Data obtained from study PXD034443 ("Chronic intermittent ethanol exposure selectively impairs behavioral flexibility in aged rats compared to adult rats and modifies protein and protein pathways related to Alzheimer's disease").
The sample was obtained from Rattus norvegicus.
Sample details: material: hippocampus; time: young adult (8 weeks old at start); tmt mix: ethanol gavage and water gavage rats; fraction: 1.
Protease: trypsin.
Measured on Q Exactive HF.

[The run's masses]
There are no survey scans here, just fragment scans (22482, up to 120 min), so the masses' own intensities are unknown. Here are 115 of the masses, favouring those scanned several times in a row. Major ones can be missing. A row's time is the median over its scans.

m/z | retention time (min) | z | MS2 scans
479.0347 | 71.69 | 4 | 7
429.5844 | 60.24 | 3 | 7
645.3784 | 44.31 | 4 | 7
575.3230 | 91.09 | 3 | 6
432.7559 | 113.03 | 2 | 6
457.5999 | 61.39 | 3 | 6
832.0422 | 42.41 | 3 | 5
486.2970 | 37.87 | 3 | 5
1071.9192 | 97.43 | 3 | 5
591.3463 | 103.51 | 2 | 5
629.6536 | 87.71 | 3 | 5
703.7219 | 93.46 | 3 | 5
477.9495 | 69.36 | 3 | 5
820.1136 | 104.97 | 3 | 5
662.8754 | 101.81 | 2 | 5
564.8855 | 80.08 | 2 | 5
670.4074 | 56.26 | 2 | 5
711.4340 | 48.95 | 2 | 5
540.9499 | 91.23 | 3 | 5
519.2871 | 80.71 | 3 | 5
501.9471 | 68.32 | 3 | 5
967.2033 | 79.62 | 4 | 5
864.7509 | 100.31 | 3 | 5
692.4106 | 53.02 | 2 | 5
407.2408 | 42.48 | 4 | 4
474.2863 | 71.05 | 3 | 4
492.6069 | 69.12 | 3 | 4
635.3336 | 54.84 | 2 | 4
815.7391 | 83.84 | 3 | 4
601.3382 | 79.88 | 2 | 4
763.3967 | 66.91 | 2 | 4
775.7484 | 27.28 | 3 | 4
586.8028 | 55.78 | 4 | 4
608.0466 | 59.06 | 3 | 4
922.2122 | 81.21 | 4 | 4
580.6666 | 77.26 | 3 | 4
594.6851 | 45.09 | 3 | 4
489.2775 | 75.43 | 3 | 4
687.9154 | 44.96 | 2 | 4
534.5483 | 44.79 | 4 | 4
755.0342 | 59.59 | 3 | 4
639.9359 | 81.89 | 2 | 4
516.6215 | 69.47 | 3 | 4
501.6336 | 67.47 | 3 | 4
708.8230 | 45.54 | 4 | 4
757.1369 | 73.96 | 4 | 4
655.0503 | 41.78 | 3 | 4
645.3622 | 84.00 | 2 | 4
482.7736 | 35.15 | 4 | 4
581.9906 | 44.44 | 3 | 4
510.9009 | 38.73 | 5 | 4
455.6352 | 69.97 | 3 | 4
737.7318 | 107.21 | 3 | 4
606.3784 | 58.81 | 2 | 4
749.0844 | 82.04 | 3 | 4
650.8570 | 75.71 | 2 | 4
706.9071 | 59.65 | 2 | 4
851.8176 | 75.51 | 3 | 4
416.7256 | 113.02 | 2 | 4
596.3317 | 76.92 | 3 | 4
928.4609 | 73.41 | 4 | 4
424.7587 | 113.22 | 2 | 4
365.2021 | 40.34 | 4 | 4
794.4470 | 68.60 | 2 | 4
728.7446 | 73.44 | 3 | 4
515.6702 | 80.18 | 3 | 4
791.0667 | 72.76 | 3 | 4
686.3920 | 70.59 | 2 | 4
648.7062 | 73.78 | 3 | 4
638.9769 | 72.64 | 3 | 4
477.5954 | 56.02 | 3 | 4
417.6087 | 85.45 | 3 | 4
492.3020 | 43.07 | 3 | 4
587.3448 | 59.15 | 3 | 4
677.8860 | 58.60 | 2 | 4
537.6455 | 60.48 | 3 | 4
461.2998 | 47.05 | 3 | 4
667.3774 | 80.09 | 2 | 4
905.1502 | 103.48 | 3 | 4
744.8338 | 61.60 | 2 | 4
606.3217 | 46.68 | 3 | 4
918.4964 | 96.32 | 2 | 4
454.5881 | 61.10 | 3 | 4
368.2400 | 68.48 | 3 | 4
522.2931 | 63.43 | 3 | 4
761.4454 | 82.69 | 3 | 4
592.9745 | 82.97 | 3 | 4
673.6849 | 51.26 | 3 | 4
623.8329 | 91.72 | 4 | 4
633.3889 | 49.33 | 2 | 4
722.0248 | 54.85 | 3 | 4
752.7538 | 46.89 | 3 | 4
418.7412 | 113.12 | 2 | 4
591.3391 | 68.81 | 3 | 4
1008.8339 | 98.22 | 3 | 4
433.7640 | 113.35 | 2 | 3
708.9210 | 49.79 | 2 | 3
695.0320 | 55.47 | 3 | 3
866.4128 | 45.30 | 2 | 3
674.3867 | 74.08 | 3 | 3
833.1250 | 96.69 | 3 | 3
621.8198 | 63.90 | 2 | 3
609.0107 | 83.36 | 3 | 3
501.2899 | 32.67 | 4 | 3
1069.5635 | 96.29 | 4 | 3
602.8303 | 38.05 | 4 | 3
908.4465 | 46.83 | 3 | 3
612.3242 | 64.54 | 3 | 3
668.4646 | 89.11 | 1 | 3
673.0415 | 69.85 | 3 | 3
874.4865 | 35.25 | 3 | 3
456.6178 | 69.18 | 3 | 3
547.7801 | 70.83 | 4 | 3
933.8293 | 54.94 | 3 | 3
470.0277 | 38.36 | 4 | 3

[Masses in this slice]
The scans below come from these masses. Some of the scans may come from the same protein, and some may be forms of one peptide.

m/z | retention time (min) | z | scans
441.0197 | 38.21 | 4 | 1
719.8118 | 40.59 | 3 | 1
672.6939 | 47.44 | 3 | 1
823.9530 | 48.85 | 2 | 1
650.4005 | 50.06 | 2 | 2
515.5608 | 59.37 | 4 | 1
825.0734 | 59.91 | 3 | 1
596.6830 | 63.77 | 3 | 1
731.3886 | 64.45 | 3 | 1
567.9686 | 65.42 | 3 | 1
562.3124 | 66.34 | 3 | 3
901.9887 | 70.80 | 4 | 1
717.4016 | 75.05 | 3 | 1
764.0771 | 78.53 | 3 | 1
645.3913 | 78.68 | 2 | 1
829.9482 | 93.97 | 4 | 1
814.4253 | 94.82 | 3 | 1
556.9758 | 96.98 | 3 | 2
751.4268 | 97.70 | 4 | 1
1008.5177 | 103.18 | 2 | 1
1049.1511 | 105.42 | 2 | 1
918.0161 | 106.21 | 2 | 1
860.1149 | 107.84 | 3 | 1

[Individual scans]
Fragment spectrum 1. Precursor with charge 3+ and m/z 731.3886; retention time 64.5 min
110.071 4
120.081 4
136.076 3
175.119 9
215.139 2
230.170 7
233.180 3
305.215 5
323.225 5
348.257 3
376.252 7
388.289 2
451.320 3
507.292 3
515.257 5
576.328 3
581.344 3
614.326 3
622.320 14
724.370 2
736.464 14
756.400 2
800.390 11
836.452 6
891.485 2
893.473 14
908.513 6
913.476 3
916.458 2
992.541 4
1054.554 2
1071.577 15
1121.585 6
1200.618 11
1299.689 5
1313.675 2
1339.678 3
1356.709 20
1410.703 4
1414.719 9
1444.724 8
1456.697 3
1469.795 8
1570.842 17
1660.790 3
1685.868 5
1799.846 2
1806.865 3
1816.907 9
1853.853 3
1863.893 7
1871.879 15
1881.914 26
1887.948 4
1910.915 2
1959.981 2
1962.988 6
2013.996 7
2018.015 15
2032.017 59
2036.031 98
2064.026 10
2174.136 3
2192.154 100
Assignments: Y immonium 136.076, y1 175.119, whole tag 305.215, a1 348.257, b1 376.252, b2 507.292, b3 622.320, y3 736.464, b5 836.452, y5-NH3 891.485, b6 893.473, y5 908.513, b7 992.541, y6-NH3 1054.554, y6 1071.577, b8 1121.585, y7 1200.618, y8 1299.689, y9-NH3 1339.678, y9 1356.709, b11 1456.697, y10 1469.795, y11 1570.842, y12 1685.868, y13 1816.907, p 2192.154
ID: [TMTpro]-AMDTLGVEYGDK[TMTpro]ER, high
From: Guanine nucleotide-binding protein G(o) subunit alpha (Gnao1, P59215)

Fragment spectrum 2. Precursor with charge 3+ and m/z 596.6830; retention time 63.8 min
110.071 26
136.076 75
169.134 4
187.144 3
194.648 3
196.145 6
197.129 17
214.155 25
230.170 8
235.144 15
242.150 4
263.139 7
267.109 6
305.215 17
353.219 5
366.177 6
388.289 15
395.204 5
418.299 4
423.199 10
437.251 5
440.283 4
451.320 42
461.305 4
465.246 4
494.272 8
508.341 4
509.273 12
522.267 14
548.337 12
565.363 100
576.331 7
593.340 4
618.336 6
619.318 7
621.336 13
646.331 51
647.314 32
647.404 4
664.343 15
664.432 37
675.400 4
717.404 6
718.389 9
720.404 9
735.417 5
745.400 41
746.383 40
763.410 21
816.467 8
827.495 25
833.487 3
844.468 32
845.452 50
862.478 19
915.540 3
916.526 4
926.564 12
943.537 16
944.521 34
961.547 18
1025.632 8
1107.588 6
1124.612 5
Assignments: H immonium 110.071, Y immonium 136.076, a2 214.155, internal VY-CO 235.144, b2 242.150, internal VY 263.139, internal EH 267.109, whole tag 305.215, internal VEH 366.177, internal GVEH 423.199, y1 451.320, internal VEHV 465.246, b5-H2O 509.273, y2-NH3 548.337, y2 565.363, b6-H2O 646.331, b6-NH3 647.314, y3-NH3 647.404, b6 664.343, y3 664.432, a7 735.417, b7-H2O 745.400, b7-NH3 746.383, b7 763.410, y4 827.495, b8-H2O 844.468, b8-NH3 845.452, b8 862.478, y5 926.564, b9-H2O 943.537, b9-NH3 944.521, b9 961.547, y6 1025.632, b10-NH3 1107.588, b10 1124.612
ID: QIGVEHVVVYVNK[TMTpro], high
From: Elongation factor Tu, mitochondrial (Tufm, P85834)

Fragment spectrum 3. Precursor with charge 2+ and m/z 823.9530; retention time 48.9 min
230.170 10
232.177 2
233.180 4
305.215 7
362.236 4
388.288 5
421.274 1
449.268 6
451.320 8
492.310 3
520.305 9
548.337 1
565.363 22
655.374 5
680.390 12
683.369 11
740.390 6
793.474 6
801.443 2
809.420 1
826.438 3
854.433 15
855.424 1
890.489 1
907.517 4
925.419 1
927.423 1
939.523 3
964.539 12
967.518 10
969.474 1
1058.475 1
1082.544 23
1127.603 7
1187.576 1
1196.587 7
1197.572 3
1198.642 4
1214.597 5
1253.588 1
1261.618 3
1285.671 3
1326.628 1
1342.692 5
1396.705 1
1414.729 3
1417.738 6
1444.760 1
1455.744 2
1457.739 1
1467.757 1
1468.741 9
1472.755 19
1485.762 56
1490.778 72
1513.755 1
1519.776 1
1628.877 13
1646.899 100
Assignments: whole tag 305.215, b1 362.236, a2 421.274, b2 449.268, y1 451.320, a3 492.310, b3 520.305, y2-NH3 548.337, y2 565.363, a4 655.374, y3 680.390, b4 683.369, b5 740.390, y4 793.474, a6 826.438, b6 854.433, y5-NH3 890.489, y5 907.517, a7 939.523, y6 964.539, b7 967.518, b8 1082.544, y7 1127.603, b9 1196.587, y8 1198.642, y9 1285.671, p 1646.899
ID: [TMTpro]-GSAYGNIDNK[TMTpro], high
From: 1-acyl-sn-glycerol-3-phosphate acyltransferase delta (Agpat4, Q924S1)

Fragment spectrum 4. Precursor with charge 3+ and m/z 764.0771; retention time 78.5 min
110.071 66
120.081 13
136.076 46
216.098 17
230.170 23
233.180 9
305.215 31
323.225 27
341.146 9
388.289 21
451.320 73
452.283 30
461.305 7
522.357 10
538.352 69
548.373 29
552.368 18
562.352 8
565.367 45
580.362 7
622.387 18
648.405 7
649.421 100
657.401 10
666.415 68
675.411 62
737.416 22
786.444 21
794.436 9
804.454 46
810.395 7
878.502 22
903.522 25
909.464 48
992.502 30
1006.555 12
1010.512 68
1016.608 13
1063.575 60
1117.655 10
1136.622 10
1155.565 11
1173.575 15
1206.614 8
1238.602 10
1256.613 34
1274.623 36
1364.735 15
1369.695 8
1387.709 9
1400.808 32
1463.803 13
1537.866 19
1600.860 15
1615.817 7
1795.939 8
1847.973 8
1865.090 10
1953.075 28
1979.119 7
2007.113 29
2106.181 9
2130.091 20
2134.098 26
Assignments: H immonium 110.071, F immonium 120.081, Y immonium 136.076, whole tag 305.215, y1 451.320, b1 452.283, y2 538.352, b2 565.367, b3 622.387, y3-H2O 657.401, y3 675.411, b4 737.416, y4-H2O 786.444, b5 794.436, y4 804.454, y5 903.522, b6 909.464, b7-H2O 992.502, b7 1010.512, y6 1016.608, y7 1117.655, b8-H2O 1155.565, b8 1173.575, b9-H2O 1256.613, b9 1274.623, y9-NH3 1364.735, b10-H2O 1369.695, b10 1387.709, b12 1615.817
ID: [TMTpro]-FIGDGDTYTLVEHSK[TMTpro], high
From: LIM domain kinase 1 (Limk1, P53669)

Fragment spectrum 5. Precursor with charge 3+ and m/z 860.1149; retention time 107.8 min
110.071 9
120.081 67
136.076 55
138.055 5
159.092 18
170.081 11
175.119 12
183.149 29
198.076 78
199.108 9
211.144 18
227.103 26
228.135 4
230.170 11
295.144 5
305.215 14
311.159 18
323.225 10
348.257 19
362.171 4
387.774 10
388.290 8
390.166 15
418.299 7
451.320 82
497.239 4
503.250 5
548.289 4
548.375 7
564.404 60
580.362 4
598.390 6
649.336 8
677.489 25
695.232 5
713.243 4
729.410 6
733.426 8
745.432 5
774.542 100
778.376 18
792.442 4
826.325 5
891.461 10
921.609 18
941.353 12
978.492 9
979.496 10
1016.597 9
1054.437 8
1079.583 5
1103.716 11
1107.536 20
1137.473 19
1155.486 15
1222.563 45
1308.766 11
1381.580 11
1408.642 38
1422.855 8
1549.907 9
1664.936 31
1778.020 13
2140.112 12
Assignments: F immonium 120.081, Y immonium 136.076, internal PL-CO 183.149, internal TP 199.108, internal PL 211.144, internal PE 227.103, whole tag 305.215, y4^2 387.774, internal PEY 390.166, y1 451.320, internal PEYL 503.250, y2 564.404, y3 677.489, b6-H2O 695.232, b6 713.243, y4 774.542, b7 826.325, y5 921.609, b8 941.353, b9 1054.437, b10-H2O 1137.473, b10 1155.486, b12 1381.580
ID: FGYDDDLDLTPEYLFPLLK[TMTpro], high
From: Mitochondrial Rho GTPase (Rhot1, A1L1L6)

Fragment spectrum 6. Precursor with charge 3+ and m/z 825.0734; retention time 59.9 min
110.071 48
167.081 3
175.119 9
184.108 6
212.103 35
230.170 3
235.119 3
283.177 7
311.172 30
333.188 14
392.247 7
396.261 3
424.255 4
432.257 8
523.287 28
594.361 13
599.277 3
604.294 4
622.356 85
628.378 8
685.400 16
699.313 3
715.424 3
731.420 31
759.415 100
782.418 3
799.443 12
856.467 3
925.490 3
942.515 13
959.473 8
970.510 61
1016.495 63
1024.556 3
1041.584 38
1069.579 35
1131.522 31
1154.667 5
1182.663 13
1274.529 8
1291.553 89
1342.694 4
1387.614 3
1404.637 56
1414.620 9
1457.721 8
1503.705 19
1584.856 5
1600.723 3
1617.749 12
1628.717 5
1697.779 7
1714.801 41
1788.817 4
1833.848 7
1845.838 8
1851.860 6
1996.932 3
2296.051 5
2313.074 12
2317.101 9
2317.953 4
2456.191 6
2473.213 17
Assignments: H immonium 110.071, y1 175.119, internal PN-CO 184.108, internal PN 212.103, internal HP 235.119, internal PNV 311.172, y3 333.188, b1 392.247, internal PNVI 424.255, y4 432.257, b2 523.287, a3 594.361, b3 622.356, y6 628.378, y7 685.400, internal PNVIC[Carbamidomethyl]D 699.313, a4 731.420, b4 759.415, y8-NH3 782.418, y8 799.443, b5 856.467, a6 942.515, y9 959.473, b6 970.510, y10 1016.495, a7 1041.584, b7 1069.579, y11 1131.522, a8 1154.667, b8 1182.663, y12-NH3 1274.529, y12 1291.553, b9 1342.694, y13-NH3 1387.614, y13 1404.637, b10 1457.721, y14 1503.705, y15-NH3 1600.723, y15 1617.749, y16-NH3 1697.779, y16 1714.801, b13 1788.817, y17-H2O 1833.848, b14 1845.838, y17 1851.860, p 2473.213
ID: [TMTpro]-SMVHPNVIC[Carbamidomethyl]DGC[Carbamidomethyl]NGPVVGTR, high
From: Sequestosome-1 (Sqstm1, O08623)

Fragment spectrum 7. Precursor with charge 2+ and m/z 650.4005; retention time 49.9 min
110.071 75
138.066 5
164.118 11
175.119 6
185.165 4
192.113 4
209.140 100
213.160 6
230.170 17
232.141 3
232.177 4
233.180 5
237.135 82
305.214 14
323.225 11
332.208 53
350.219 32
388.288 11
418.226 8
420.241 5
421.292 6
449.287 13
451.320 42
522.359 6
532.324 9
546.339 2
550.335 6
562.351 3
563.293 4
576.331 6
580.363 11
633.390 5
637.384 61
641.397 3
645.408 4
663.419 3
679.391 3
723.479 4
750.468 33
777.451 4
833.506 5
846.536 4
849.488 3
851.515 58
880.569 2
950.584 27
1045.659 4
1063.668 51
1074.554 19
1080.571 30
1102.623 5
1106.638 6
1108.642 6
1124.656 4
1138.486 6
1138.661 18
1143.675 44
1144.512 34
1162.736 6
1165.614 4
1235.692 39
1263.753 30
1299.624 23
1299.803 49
Assignments: H immonium 110.071, internal VL-CO 185.165, a2 209.140, internal VL 213.160, b2 237.135, whole tag 305.214, b3 350.219, a4 421.292, b4 449.287, y1 451.320, b5-H2O 532.324, b5 550.335, y2-H2O 562.351, y2 580.363, y3 637.384, p-H2O^2 641.397, b6-H2O 645.408, b6 663.419, y4 750.468, y5-H2O 833.506, b8 849.488, y5 851.515, y6 950.584, y7-H2O 1045.659, y7 1063.668, y8 1162.736, p 1299.803
ID: HVLVTLGEK[TMTpro], high
From: Myosin light polypeptide 6 (Myl6, Q64119)

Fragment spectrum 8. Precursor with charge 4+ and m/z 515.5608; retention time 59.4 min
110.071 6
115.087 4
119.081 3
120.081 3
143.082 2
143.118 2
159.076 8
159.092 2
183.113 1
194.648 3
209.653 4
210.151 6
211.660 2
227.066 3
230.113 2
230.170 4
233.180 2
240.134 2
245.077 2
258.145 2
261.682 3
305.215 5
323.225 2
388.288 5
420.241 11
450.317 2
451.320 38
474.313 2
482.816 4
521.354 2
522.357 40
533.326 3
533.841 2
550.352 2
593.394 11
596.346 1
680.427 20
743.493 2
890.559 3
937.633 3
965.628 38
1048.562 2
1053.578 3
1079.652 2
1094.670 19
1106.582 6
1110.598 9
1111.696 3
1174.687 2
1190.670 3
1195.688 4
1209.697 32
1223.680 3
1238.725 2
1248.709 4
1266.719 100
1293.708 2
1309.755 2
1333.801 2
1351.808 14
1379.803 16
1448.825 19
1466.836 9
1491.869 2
Assignments: internal AA-CO 115.087, internal AA 143.082, internal SA 159.076, internal ED-H2O 227.066, internal SAA 230.113, internal GIS-H2O 240.134, internal ED 245.077, internal GIS 258.145, y2^2 261.682, whole tag 305.215, b1 420.241, y1 451.320, b3-H2O^2 474.313, y2 522.357, b2 533.326, y3 593.394, b5-H2O^2 596.346, y4 680.427, a3 937.633, b3 965.628, b4 1094.670, b5 1209.697, a6 1238.725, b6-H2O 1248.709, b6 1266.719, a7 1351.808, b7 1379.803, b8-H2O 1448.825, b8 1466.836
ID: [TMTpro]-N[Deamidated]LK[TMTpro]EDGISAAK[TMTpro], high
From: Guanine nucleotide-binding protein G(o) subunit alpha (Gnao1, P59215)

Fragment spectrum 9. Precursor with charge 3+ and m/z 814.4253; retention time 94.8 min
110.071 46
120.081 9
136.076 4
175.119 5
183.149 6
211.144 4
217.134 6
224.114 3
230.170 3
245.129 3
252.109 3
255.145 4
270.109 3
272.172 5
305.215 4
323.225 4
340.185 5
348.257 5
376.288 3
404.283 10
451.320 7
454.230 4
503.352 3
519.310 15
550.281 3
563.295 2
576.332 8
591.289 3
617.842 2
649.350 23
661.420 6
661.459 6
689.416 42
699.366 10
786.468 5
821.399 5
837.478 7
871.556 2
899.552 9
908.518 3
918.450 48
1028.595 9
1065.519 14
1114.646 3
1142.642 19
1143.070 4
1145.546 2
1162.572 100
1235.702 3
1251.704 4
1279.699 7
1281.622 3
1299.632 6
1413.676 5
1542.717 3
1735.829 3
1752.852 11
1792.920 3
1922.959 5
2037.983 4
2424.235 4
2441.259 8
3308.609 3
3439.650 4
Assignments: H immonium 110.071, F immonium 120.081, y1 175.119, internal LP-CO 183.149, internal LP 211.144, internal PF-CO 217.134, internal NH-CO 224.114, internal PF 245.129, internal NH 252.109, y2-NH3 255.145, internal PGD 270.109, y2 272.172, whole tag 305.215, internal PIE 340.185, a1 376.288, b1 404.283, internal PIEN 454.230, b2 519.310, y4 550.281, b3 576.332, internal PIENH 591.289, y5 649.350, a4 661.420, b4 689.416, b5 786.468, y7 821.399, a6 871.556, b6 899.552, y8 918.450, b7 1028.595, y9 1065.519, a8 1114.646, b8 1142.642, y10-NH3 1145.546, y10 1162.572, a9 1251.704, b9 1279.699, y11-H2O 1281.622, y11 1299.632, y12 1413.676, y13 1542.717, y15-NH3 1735.829, y15 1752.852, b14 1792.920, y17 1922.959, y18 2037.983, p 2441.259
ID: [TMTpro]-VN[Deamidated]GLPIENHPFPGDVMFPR, high
From: Neural cell adhesion molecule L1-like protein (Chl1, A0A8I6A9A6)

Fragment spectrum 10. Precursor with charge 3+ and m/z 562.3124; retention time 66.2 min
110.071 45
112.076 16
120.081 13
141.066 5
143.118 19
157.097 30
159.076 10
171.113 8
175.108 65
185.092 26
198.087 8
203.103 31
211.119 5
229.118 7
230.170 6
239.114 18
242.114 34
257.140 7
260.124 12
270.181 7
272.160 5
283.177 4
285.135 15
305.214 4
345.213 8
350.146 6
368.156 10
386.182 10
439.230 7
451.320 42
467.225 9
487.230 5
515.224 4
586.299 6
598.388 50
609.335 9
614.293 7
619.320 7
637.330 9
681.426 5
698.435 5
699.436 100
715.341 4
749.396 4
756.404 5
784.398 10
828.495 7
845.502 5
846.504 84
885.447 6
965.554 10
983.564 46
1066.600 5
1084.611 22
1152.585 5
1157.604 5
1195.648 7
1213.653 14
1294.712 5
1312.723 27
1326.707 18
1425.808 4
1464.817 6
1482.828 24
Assignments: H immonium 110.071, F immonium 120.081, internal TG-H2O 141.066, internal GI-CO 143.118, internal TG 159.076, internal GI 171.113, a2 175.108, b2-H2O 185.092, b2 203.103, internal TH-CO 211.119, internal VE 229.118, internal TH 239.114, b3-H2O 242.114, internal HF-CO 257.140, b3 260.124, internal GIV 270.181, internal TGI 272.160, internal HF 285.135, whole tag 305.214, internal ETH-H2O 350.146, internal ETH 368.156, internal THF 386.182, y1 451.320, internal VETH 467.225, internal THFT 487.230, internal ETHF 515.224, y2 598.388, y3-H2O 681.426, y3 699.436, y4-H2O 828.495, y4 846.504, y5-H2O 965.554, y5 983.564, y6-H2O 1066.600, y6 1084.611, y7-H2O 1195.648, y7 1213.653, y8-H2O 1294.712, y8 1312.723, y9 1425.808, y10-H2O 1464.817, y10 1482.828
ID: TTGIVETHFTFK[TMTpro], high
From: Guanine nucleotide-binding protein G(o) subunit alpha (Gnao1, P59215) (or a close relative)

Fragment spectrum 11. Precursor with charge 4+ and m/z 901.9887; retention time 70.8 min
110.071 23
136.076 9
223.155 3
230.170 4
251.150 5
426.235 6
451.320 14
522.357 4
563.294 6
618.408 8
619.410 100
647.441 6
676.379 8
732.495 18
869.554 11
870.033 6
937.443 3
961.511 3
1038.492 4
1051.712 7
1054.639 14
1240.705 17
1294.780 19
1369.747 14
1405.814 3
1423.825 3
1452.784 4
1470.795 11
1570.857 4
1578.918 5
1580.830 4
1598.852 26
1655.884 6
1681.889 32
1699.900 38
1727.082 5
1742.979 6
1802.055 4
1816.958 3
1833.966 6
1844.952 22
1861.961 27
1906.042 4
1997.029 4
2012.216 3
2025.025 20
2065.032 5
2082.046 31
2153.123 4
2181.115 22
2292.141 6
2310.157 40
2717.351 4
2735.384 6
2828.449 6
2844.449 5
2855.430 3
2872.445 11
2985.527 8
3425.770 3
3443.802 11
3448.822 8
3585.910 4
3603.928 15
Assignments: H immonium 110.071, Y immonium 136.076, internal HL-CO 223.155, internal HL 251.150, internal PSLQ 426.235, y1 451.320, y2 522.357, internal PSLQH 563.294, y3 619.410, b7-H2O^2 676.379, y4 732.495, y5 869.554, b4 1054.639, b6 1240.705, y9 1294.780, b7 1369.747, y10-H2O 1405.814, y10 1423.825, b8-H2O 1452.784, b8 1470.795, a9 1570.857, b9-H2O 1580.830, b9 1598.852, b10-H2O 1681.889, b10 1699.900, y13 1742.979, b11-H2O 1844.952, y14 1906.042, b13-H2O 2065.032, b20-H2O 2855.430
ID: [TMTpro]-K[TMTpro]TTDADETQTYYGVEPSLQHLPAK[TMTpro], high
From: Ermin (Ermn, Q5RJL0)

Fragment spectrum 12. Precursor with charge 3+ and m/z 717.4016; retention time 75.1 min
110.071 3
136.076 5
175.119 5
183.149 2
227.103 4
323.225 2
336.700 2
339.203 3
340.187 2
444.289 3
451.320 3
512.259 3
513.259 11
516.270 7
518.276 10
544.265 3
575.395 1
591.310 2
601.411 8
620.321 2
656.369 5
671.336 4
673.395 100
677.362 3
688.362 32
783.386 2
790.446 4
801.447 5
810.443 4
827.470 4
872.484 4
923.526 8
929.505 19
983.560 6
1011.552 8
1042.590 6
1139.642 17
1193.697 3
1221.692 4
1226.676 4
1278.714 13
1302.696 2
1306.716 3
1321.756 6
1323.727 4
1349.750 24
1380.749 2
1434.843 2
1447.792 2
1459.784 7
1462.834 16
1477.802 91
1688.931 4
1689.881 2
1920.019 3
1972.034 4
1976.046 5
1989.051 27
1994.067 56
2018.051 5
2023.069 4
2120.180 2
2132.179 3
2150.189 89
Assignments: y1 175.119, internal PE 227.103, internal PLGA 339.203, internal IPE 340.187, y5 591.310, b3-NH3 656.369, y6-NH3 671.336, b3 673.395, y6 688.362, y7 801.447, b5-NH3 810.443, b5 827.470, y8 872.484, y9 929.505, a7 983.560, b7 1011.552, y10 1042.590, y11 1139.642, a9 1193.697, b9 1221.692, y12 1226.676, b10 1278.714, a11 1321.756, y13 1323.727, b11 1349.750, y14 1380.749, a12 1434.843, y15-H2O 1459.784, b12 1462.834, y15 1477.802, b14 1688.931, y17 1689.881, p 2150.189
ID: [TMTpro]-RPDPGPSPLGAIPELSSR, high
From: IQ motif and Sec7 domain ArfGEF 1 (Iqsec1, A0ABK0M7V6)

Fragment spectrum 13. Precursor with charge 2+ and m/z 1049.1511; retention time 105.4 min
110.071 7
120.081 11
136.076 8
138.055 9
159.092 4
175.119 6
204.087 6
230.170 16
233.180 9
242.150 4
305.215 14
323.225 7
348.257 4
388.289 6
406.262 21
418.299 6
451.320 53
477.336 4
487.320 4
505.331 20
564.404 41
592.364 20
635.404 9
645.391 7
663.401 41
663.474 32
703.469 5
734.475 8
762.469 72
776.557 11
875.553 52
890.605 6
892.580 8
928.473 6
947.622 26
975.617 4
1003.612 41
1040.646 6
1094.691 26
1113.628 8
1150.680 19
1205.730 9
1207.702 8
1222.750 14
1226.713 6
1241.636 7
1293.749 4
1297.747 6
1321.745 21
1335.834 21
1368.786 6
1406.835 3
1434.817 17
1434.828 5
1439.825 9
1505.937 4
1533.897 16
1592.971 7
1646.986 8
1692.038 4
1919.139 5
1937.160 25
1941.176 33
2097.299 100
Assignments: F immonium 120.081, internal LQ 242.150, whole tag 305.215, b1 406.262, y1 451.320, a2 477.336, b2-H2O 487.320, b2 505.331, y2 564.404, b3 592.364, a4 635.404, b4-H2O 645.391, b4 663.401, y3 663.474, a5 734.475, b5 762.469, y4 776.557, b6 875.553, y5 890.605, y6 947.622, a7 975.617, b7 1003.612, p-NH3^2 1040.646, y7 1094.691, b8 1150.680, y8-NH3 1205.730, b9 1207.702, y8 1222.750, a10 1293.749, b10 1321.745, y9 1335.834, a11 1406.835, b11 1434.828, y11 1505.937, b12 1533.897, y12 1592.971, b13 1646.986, y13 1692.038, p 2097.299
ID: [TMTpro]-TVSAVLQFGNIVLK[TMTpro], high
From: Myosin heavy chain 14 (Myh14, A0A8I6A9A3)

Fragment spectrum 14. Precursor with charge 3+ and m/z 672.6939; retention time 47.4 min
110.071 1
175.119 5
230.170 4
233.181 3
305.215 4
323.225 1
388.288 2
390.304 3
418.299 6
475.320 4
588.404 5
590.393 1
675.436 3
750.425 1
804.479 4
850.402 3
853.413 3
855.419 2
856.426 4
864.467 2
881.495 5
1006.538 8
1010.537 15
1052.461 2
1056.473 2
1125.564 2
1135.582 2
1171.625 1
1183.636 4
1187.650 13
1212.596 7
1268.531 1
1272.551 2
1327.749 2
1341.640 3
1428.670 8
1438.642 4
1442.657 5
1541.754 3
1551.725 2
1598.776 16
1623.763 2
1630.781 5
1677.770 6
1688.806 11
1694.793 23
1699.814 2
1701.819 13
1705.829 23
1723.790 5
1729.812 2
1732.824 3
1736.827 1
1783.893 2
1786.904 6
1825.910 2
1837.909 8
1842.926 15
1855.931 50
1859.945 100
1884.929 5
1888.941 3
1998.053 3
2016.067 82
Assignments: y1 175.119, whole tag 305.215, a1 390.304, b1 418.299, b2 475.320, b3 588.404, y2-NH3 590.393, b4 675.436, y3-NH3 750.425, b5 804.479, y4-NH3 864.467, y4 881.495, b7 1006.538, y5 1010.537, y6 1125.564, b8 1135.582, y7 1212.596, y8 1341.640, y9 1428.670, y10 1541.754, y11 1598.776, p 2016.067
ID: [TMTpro]-LGLSESDENC[Carbamidomethyl]K[TMTpro]R, high
From: ubiquitinyl hydrolase 1 (Usp24, A0A8I6A2B7)

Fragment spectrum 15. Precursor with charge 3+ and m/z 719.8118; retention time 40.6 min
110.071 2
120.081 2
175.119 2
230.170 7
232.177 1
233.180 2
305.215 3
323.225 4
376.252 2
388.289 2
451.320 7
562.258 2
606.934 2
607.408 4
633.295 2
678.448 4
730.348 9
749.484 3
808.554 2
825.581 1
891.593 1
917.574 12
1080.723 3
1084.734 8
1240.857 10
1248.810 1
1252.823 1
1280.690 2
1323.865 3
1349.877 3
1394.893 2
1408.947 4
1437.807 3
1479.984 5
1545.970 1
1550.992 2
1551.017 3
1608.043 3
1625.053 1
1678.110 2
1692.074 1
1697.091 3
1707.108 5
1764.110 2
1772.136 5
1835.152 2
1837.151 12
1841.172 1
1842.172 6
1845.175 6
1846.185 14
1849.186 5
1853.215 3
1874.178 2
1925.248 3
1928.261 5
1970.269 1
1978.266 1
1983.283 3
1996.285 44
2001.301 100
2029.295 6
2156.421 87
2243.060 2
Assignments: whole tag 305.215, b1 376.252, y1 451.320, y3 607.408, y4 678.448, y5 749.484, b2 808.554, y9^2 891.593, y7 917.574, b3 1240.857, y8 1349.877, b5 1408.947, b6 1479.984, b7 1551.017, b8 1608.043, b9 1707.108
ID: [TMTpro]-AK[TMTpro]K[TMTpro]PAAAGVK[TMTpro], high
From: Histone H1.5 (H1-5, D3ZBN0)

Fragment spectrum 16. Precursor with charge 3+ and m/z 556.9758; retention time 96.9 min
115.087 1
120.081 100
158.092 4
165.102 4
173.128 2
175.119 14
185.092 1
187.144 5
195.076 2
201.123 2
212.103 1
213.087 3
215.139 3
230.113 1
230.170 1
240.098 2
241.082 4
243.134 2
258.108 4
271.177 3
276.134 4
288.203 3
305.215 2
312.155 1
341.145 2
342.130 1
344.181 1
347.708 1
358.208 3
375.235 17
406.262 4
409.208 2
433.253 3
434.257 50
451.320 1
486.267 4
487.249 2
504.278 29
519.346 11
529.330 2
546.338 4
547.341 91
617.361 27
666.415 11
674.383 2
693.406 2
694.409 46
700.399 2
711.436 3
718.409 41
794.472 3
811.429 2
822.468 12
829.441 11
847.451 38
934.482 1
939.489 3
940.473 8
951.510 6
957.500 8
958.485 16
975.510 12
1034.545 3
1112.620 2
Assignments: F immonium 120.081, y1-NH3 158.092, internal SL-CO 173.128, y1 175.119, internal TL-CO 187.144, internal SL 201.123, internal TL 215.139, internal QE-CO 230.113, internal QE-H2O 240.098, internal LE 243.134, internal QE 258.108, y2-NH3 271.177, internal FQ 276.134, y2 288.203, whole tag 305.215, internal ETL 344.181, y3-NH3 358.208, y3 375.235, a1 406.262, b1 434.257, y4-H2O 486.267, y4-NH3 487.249, y4 504.278, a2 519.346, b2-H2O 529.330, b2 547.341, y5 617.361, a3 666.415, b3 694.409, y6-H2O 700.399, y6 718.409, a4 794.472, b4 822.468, y7-H2O 829.441, y7 847.451, b5-NH3 934.482, b5 951.510, y8-H2O 957.500, y8-NH3 958.485, y8 975.510, b6-H2O 1034.545
ID: [TMTpro]-ELFQETLESLR, high
From: Myosin heavy chain 14 (Myh14, A0A8I6A9A3)

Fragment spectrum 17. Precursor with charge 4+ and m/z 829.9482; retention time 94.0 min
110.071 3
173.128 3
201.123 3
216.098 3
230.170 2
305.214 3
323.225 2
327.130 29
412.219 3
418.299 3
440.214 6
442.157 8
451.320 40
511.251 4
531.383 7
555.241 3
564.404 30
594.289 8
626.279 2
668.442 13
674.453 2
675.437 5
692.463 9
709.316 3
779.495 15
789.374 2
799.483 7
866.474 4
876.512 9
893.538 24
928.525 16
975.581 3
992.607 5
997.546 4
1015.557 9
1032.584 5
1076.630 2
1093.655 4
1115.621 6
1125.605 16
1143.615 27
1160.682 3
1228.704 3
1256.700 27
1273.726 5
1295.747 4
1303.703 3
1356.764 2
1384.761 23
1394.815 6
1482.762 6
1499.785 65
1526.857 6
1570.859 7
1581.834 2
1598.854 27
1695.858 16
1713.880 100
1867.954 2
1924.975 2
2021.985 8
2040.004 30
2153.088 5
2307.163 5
Assignments: H immonium 110.071, internal TV-CO 173.128, internal TV 201.123, internal SQ 216.098, whole tag 305.214, internal DPGG 327.130, b1 418.299, internal PGGDL 440.214, y1 451.320, internal PGGDLA 511.251, b2 531.383, y2 564.404, b3 668.442, y3-H2O 674.453, y3-NH3 675.437, y3 692.463, y4 779.495, b4 799.483, y5-NH3 876.512, y5 893.538, b5 928.525, y6-NH3 975.581, y6 992.607, b6-H2O 997.546, b6 1015.557, y7-NH3 1076.630, y7 1093.655, a7 1115.621, b7-H2O 1125.605, b7 1143.615, a8 1228.704, b8 1256.700, a9 1356.764, b9 1384.761, b10-NH3 1482.762, b10 1499.785, a11 1570.859, b11-NH3 1581.834, b11 1598.854, b12-H2O 1695.858, b12 1713.880, b14 1867.954, b15 1924.975, b16-H2O 2021.985, b16 2040.004, b17 2153.088, b19-H2O 2307.163
ID: [TMTpro]-LLHMESQLQDVDPGGDLATVNSQLK[TMTpro], high
From: Spectrin, beta, non-erythrocytic 4 (Sptbn4, A0A0G2K677)

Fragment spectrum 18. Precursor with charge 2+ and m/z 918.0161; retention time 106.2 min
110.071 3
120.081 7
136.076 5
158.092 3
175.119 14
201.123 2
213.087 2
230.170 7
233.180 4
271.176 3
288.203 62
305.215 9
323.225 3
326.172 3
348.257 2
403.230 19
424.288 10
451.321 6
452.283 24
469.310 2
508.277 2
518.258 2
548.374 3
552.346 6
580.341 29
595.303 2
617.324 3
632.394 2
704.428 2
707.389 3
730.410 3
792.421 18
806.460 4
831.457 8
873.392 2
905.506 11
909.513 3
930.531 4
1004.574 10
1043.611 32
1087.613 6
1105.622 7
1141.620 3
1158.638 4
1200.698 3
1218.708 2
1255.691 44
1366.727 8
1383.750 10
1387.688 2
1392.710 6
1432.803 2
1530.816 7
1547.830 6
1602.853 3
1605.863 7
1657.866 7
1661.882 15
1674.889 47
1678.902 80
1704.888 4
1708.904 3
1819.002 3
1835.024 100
Assignments: F immonium 120.081, y1-NH3 158.092, y1 175.119, internal VT 201.123, internal PD 213.087, y2-NH3 271.176, y2 288.203, whole tag 305.215, internal PDL 326.172, y3 403.230, a1 424.288, b1 452.283, y4 518.258, a2 552.346, b2 580.341, y5 617.324, y6 730.410, b4 792.421, y7 831.457, b5 905.506, y8 930.531, b6 1004.574, y9 1043.611, b7-H2O 1087.613, b7 1105.622, y10-NH3 1141.620, y10 1158.638, b8-H2O 1200.698, b8 1218.708, y11 1255.691, y12-NH3 1366.727, y12 1383.750, b10 1432.803, b11-NH3 1530.816, b11 1547.830, p 1835.024
ID: [TMTpro]-FQPDLVTIVDDLR, high
From: ubiquitinyl hydrolase 1 (Usp24, A0A8I6A2B7)

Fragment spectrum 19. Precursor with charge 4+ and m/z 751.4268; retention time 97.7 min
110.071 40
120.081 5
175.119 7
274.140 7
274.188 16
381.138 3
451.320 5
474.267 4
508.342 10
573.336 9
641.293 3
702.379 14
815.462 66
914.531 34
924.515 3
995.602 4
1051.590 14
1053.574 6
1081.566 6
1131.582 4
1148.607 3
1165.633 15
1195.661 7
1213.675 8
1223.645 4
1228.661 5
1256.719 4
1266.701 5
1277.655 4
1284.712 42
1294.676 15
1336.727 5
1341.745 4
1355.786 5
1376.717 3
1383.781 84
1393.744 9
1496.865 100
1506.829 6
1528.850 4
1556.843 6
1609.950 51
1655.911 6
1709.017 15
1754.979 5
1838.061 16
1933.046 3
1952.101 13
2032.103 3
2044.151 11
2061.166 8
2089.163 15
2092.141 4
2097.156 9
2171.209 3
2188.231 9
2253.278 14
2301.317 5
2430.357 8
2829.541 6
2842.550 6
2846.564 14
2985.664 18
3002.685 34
Assignments: H immonium 110.071, y1 175.119, y2 274.188, y4 474.267, y5 573.336, y6 702.379, y7 815.462, y8 914.531, b3 995.602, y9 1051.590, y10-NH3 1148.607, y10 1165.633, b5-H2O 1195.661, b5 1213.675, a6 1256.719, b6-H2O 1266.701, y11-NH3 1277.655, b6 1284.712, y11 1294.676, a7 1355.786, y12-NH3 1376.717, b7 1383.781, y12 1393.744, b8 1496.865, y13 1506.829, b9 1609.950, b10 1709.017, b11 1838.061, b12 1952.101, a13 2061.166, b13 2089.163, b14-NH3 2171.209, b14 2188.231, b15 2301.317, b16 2430.357, p 3002.685
ID: [TMTpro]-K[TMTpro]EEMSAVLLVENHVLEVAEVR, high
From: Spectrin, beta, non-erythrocytic 4 (Sptbn4, A0A0G2K677)

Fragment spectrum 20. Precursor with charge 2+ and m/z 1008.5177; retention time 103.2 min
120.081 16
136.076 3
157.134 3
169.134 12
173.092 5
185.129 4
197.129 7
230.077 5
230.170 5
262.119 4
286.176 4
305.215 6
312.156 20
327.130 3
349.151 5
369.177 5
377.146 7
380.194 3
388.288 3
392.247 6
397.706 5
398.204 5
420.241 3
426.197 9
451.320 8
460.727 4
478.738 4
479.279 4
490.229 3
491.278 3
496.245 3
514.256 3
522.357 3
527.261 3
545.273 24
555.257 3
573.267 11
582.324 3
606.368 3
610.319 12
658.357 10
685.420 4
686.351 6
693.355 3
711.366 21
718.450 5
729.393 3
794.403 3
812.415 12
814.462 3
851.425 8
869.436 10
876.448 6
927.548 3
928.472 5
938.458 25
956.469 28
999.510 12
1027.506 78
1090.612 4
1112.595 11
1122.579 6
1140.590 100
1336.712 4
Assignments: F immonium 120.081, internal AL-CO 157.134, internal PV-CO 169.134, y2-H2O 173.092, internal AL 185.129, internal PV 197.129, internal DGG 230.077, internal GGF 262.119, y3-H2O 286.176, whole tag 305.215, internal PVD 312.156, internal PVDG 369.177, internal DGGF 377.146, b1 392.247, internal PVDGG 426.197, b2 479.279, internal PVDGGF 573.267, a3 582.324, b3 610.319, b4-H2O 693.355, b4 711.366, b5-H2O 794.403, b5 812.415, b6-H2O 851.425, b6 869.436, y9 876.448, a7 928.472, b7-H2O 938.458, b7 956.469, p-H2O^2 999.510, b8 1027.506, a9 1112.595, b9-H2O 1122.579, b9 1140.590, b11 1336.712
ID: [TMTpro]-SSMTTGSALPVDGGFLAT, high
From: L-xylulose reductase (Dcxr, Q920P0)

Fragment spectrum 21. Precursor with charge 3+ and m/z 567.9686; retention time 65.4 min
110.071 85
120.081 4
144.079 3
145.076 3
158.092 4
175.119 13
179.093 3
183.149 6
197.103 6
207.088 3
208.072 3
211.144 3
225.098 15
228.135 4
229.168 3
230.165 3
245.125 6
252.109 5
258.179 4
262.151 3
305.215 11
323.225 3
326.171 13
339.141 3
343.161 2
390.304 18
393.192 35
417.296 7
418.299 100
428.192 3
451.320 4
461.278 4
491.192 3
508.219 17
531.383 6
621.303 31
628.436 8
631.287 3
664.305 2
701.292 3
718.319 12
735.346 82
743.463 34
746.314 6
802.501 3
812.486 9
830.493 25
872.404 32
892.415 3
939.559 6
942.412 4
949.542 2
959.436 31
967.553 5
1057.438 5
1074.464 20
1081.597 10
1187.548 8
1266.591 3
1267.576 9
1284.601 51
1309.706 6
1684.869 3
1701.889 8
Assignments: H immonium 110.071, y1-NH3 158.092, y1 175.119, internal PL-CO 183.149, internal SH-CO 197.103, internal SH-H2O 207.088, internal PL 211.144, internal SH 225.098, internal NL 228.135, y2-NH3 245.125, internal HN 252.109, y2 262.151, whole tag 305.215, internal PLN[Deamidated] 326.171, internal SHN 339.141, internal NLD 343.161, a1 390.304, y3 393.192, b1 418.299, y7-NH3^2 428.192, y4-NH3 491.192, y4 508.219, y5 621.303, b3 628.436, internal PLN[Deamidated]SHN 664.305, y6-NH3 718.319, y6 735.346, b4 743.463, a5 802.501, b5-H2O 812.486, b5 830.493, y7 872.404, a6 939.559, y8-NH3 942.412, b6-H2O 949.542, y8 959.436, b6 967.553, y9-NH3 1057.438, y9 1074.464, b7 1081.597, y10 1187.548, y11-H2O 1266.591, y11-NH3 1267.576, y11 1284.601, b9 1309.706, p 1701.889
ID: [TMTpro]-IPLN[Deamidated]SHNLDMSR, high
From: Ermin (Ermn, Q5RJL0)

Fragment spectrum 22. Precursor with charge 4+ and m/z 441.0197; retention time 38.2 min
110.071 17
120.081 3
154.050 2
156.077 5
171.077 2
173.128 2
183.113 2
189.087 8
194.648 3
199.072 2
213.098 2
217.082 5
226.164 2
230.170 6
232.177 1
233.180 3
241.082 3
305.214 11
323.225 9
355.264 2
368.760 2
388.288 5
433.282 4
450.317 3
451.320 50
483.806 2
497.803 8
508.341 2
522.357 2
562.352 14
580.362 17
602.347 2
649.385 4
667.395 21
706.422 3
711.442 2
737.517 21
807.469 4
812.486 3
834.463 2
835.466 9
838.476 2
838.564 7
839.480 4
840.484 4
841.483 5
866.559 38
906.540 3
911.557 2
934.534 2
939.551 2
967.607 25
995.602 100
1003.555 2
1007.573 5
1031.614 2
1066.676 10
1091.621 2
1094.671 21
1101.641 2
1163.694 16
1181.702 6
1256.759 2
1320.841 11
Assignments: internal SE-CO 189.087, internal SE-H2O 199.072, internal SE 217.082, y1^2 226.164, whole tag 305.214, y1 451.320, y2-H2O 562.352, y2 580.362, y3-H2O 649.385, y3 667.395, b1 737.517, a2 838.564, b2 866.559, a3 967.607, b3 995.602, a4 1066.676, b4 1094.671, b5-H2O 1163.694, b5 1181.702
ID: [TMTpro]-K[TMTpro]EEVSEK[TMTpro], high
From: Spectrin, beta, non-erythrocytic 4 (Sptbn4, A0A0G2K677)

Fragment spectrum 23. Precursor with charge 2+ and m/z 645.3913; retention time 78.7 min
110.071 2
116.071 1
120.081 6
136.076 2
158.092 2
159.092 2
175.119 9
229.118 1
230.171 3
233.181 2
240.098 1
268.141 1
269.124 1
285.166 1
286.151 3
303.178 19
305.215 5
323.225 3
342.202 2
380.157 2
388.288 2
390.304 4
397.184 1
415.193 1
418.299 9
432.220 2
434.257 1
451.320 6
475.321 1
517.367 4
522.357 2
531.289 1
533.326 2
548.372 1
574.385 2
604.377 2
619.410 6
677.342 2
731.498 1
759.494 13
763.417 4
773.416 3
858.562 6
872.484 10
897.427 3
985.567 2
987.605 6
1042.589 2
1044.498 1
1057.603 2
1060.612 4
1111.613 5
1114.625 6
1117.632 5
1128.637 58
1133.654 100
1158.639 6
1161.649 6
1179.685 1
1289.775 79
Assignments: y1-NH3 158.092, y1 175.119, y2-H2O 285.166, y2-NH3 286.151, y2 303.178, whole tag 305.215, internal VEL 342.202, a1 390.304, y3-NH3 415.193, b1 418.299, y3 432.220, b2 517.367, y4 531.289, a4 731.498, b4 759.494, y6 773.416, b5 858.562, y7 872.484, b6 987.605, p 1289.775
ID: [TMTpro]-IVELVEQR, high
From: Spectrin, beta, non-erythrocytic 4 (Sptbn4, A0A0G2K677)

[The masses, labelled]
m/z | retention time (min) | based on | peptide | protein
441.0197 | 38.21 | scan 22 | [TMTpro]-K[TMTpro]EEVSEK[TMTpro] | Sptbn4
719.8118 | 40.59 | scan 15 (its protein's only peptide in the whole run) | [TMTpro]-AK[TMTpro]K[TMTpro]PAAAGVK[TMTpro] | H1-5 (rests on one peptide)
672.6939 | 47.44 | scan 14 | [TMTpro]-LGLSESDENC[Carbamidomethyl]K[TMTpro]R | Usp24
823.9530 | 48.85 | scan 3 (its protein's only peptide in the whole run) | [TMTpro]-GSAYGNIDNK[TMTpro] | Agpat4 (rests on one peptide)
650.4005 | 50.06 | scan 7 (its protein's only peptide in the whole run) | HVLVTLGEK[TMTpro] | Myl6 (rests on one peptide)
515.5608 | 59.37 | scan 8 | [TMTpro]-N[Deamidated]LK[TMTpro]EDGISAAK[TMTpro] | Gnao1
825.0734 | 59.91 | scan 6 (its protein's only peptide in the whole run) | [TMTpro]-SMVHPNVIC[Carbamidomethyl]DGC[Carbamidomethyl]NGPVVGTR | Sqstm1 (rests on one peptide)
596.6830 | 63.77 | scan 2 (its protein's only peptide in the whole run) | QIGVEHVVVYVNK[TMTpro] | Tufm (rests on one peptide)
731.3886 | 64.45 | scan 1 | [TMTpro]-AMDTLGVEYGDK[TMTpro]ER | Gnao1
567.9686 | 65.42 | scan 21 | [TMTpro]-IPLN[Deamidated]SHNLDMSR | Ermn
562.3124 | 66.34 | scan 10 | TTGIVETHFTFK[TMTpro] | Gnao1 (or a close relative)
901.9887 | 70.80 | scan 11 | [TMTpro]-K[TMTpro]TTDADETQTYYGVEPSLQHLPAK[TMTpro] | Ermn
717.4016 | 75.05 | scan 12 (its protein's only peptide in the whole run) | [TMTpro]-RPDPGPSPLGAIPELSSR | Iqsec1 (rests on one peptide)
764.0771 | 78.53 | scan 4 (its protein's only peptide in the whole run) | [TMTpro]-FIGDGDTYTLVEHSK[TMTpro] | Limk1 (rests on one peptide)
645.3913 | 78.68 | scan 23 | [TMTpro]-IVELVEQR | Sptbn4
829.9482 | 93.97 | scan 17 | [TMTpro]-LLHMESQLQDVDPGGDLATVNSQLK[TMTpro] | Sptbn4
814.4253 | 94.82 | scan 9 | [TMTpro]-VN[Deamidated]GLPIENHPFPGDVMFPR | Chl1
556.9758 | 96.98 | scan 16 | [TMTpro]-ELFQETLESLR | Myh14
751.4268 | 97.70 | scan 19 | [TMTpro]-K[TMTpro]EEMSAVLLVENHVLEVAEVR | Sptbn4
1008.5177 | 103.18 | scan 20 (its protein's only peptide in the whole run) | [TMTpro]-SSMTTGSALPVDGGFLAT | Dcxr (rests on one peptide)
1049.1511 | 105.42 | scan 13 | [TMTpro]-TVSAVLQFGNIVLK[TMTpro] | Myh14
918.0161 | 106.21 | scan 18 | [TMTpro]-FQPDLVTIVDDLR | Usp24
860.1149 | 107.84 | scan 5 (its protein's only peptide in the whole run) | FGYDDDLDLTPEYLFPLLK[TMTpro] | Rhot1 (rests on one peptide)

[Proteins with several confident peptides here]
- Scans 1, 8 and 10: 3 peptides of Guanine nucleotide-binding protein G(o) subunit alpha (Gnao1, P59215). These scans cover residues 22-32, 87-100 and 182-193 of its 354 residues. 1 of the peptides could also come from a close relative.
- Scans 11 and 21: 2 peptides of Ermin (Ermn, Q5RJL0). These scans cover residues 31-54 and 117-128 of its 282 residues.
- Scans 13 and 16: 2 peptides of Myosin heavy chain 14 (Myh14, A0A8I6A9A3). These scans cover residues 347-357 and 372-385 of its 2041 residues.
- Scans 14 and 18: 2 peptides of ubiquitinyl hydrolase 1 (Usp24, A0A8I6A2B7). These scans cover residues 160-171 and 372-384 of its 2637 residues.
- Scans 17, 19, 22 and 23: 4 peptides of Spectrin, beta, non-erythrocytic 4 (Sptbn4, A0A0G2K677). These scans cover residues 1016-1044, 1470-1494 and 2074-2080 of its 2609 residues.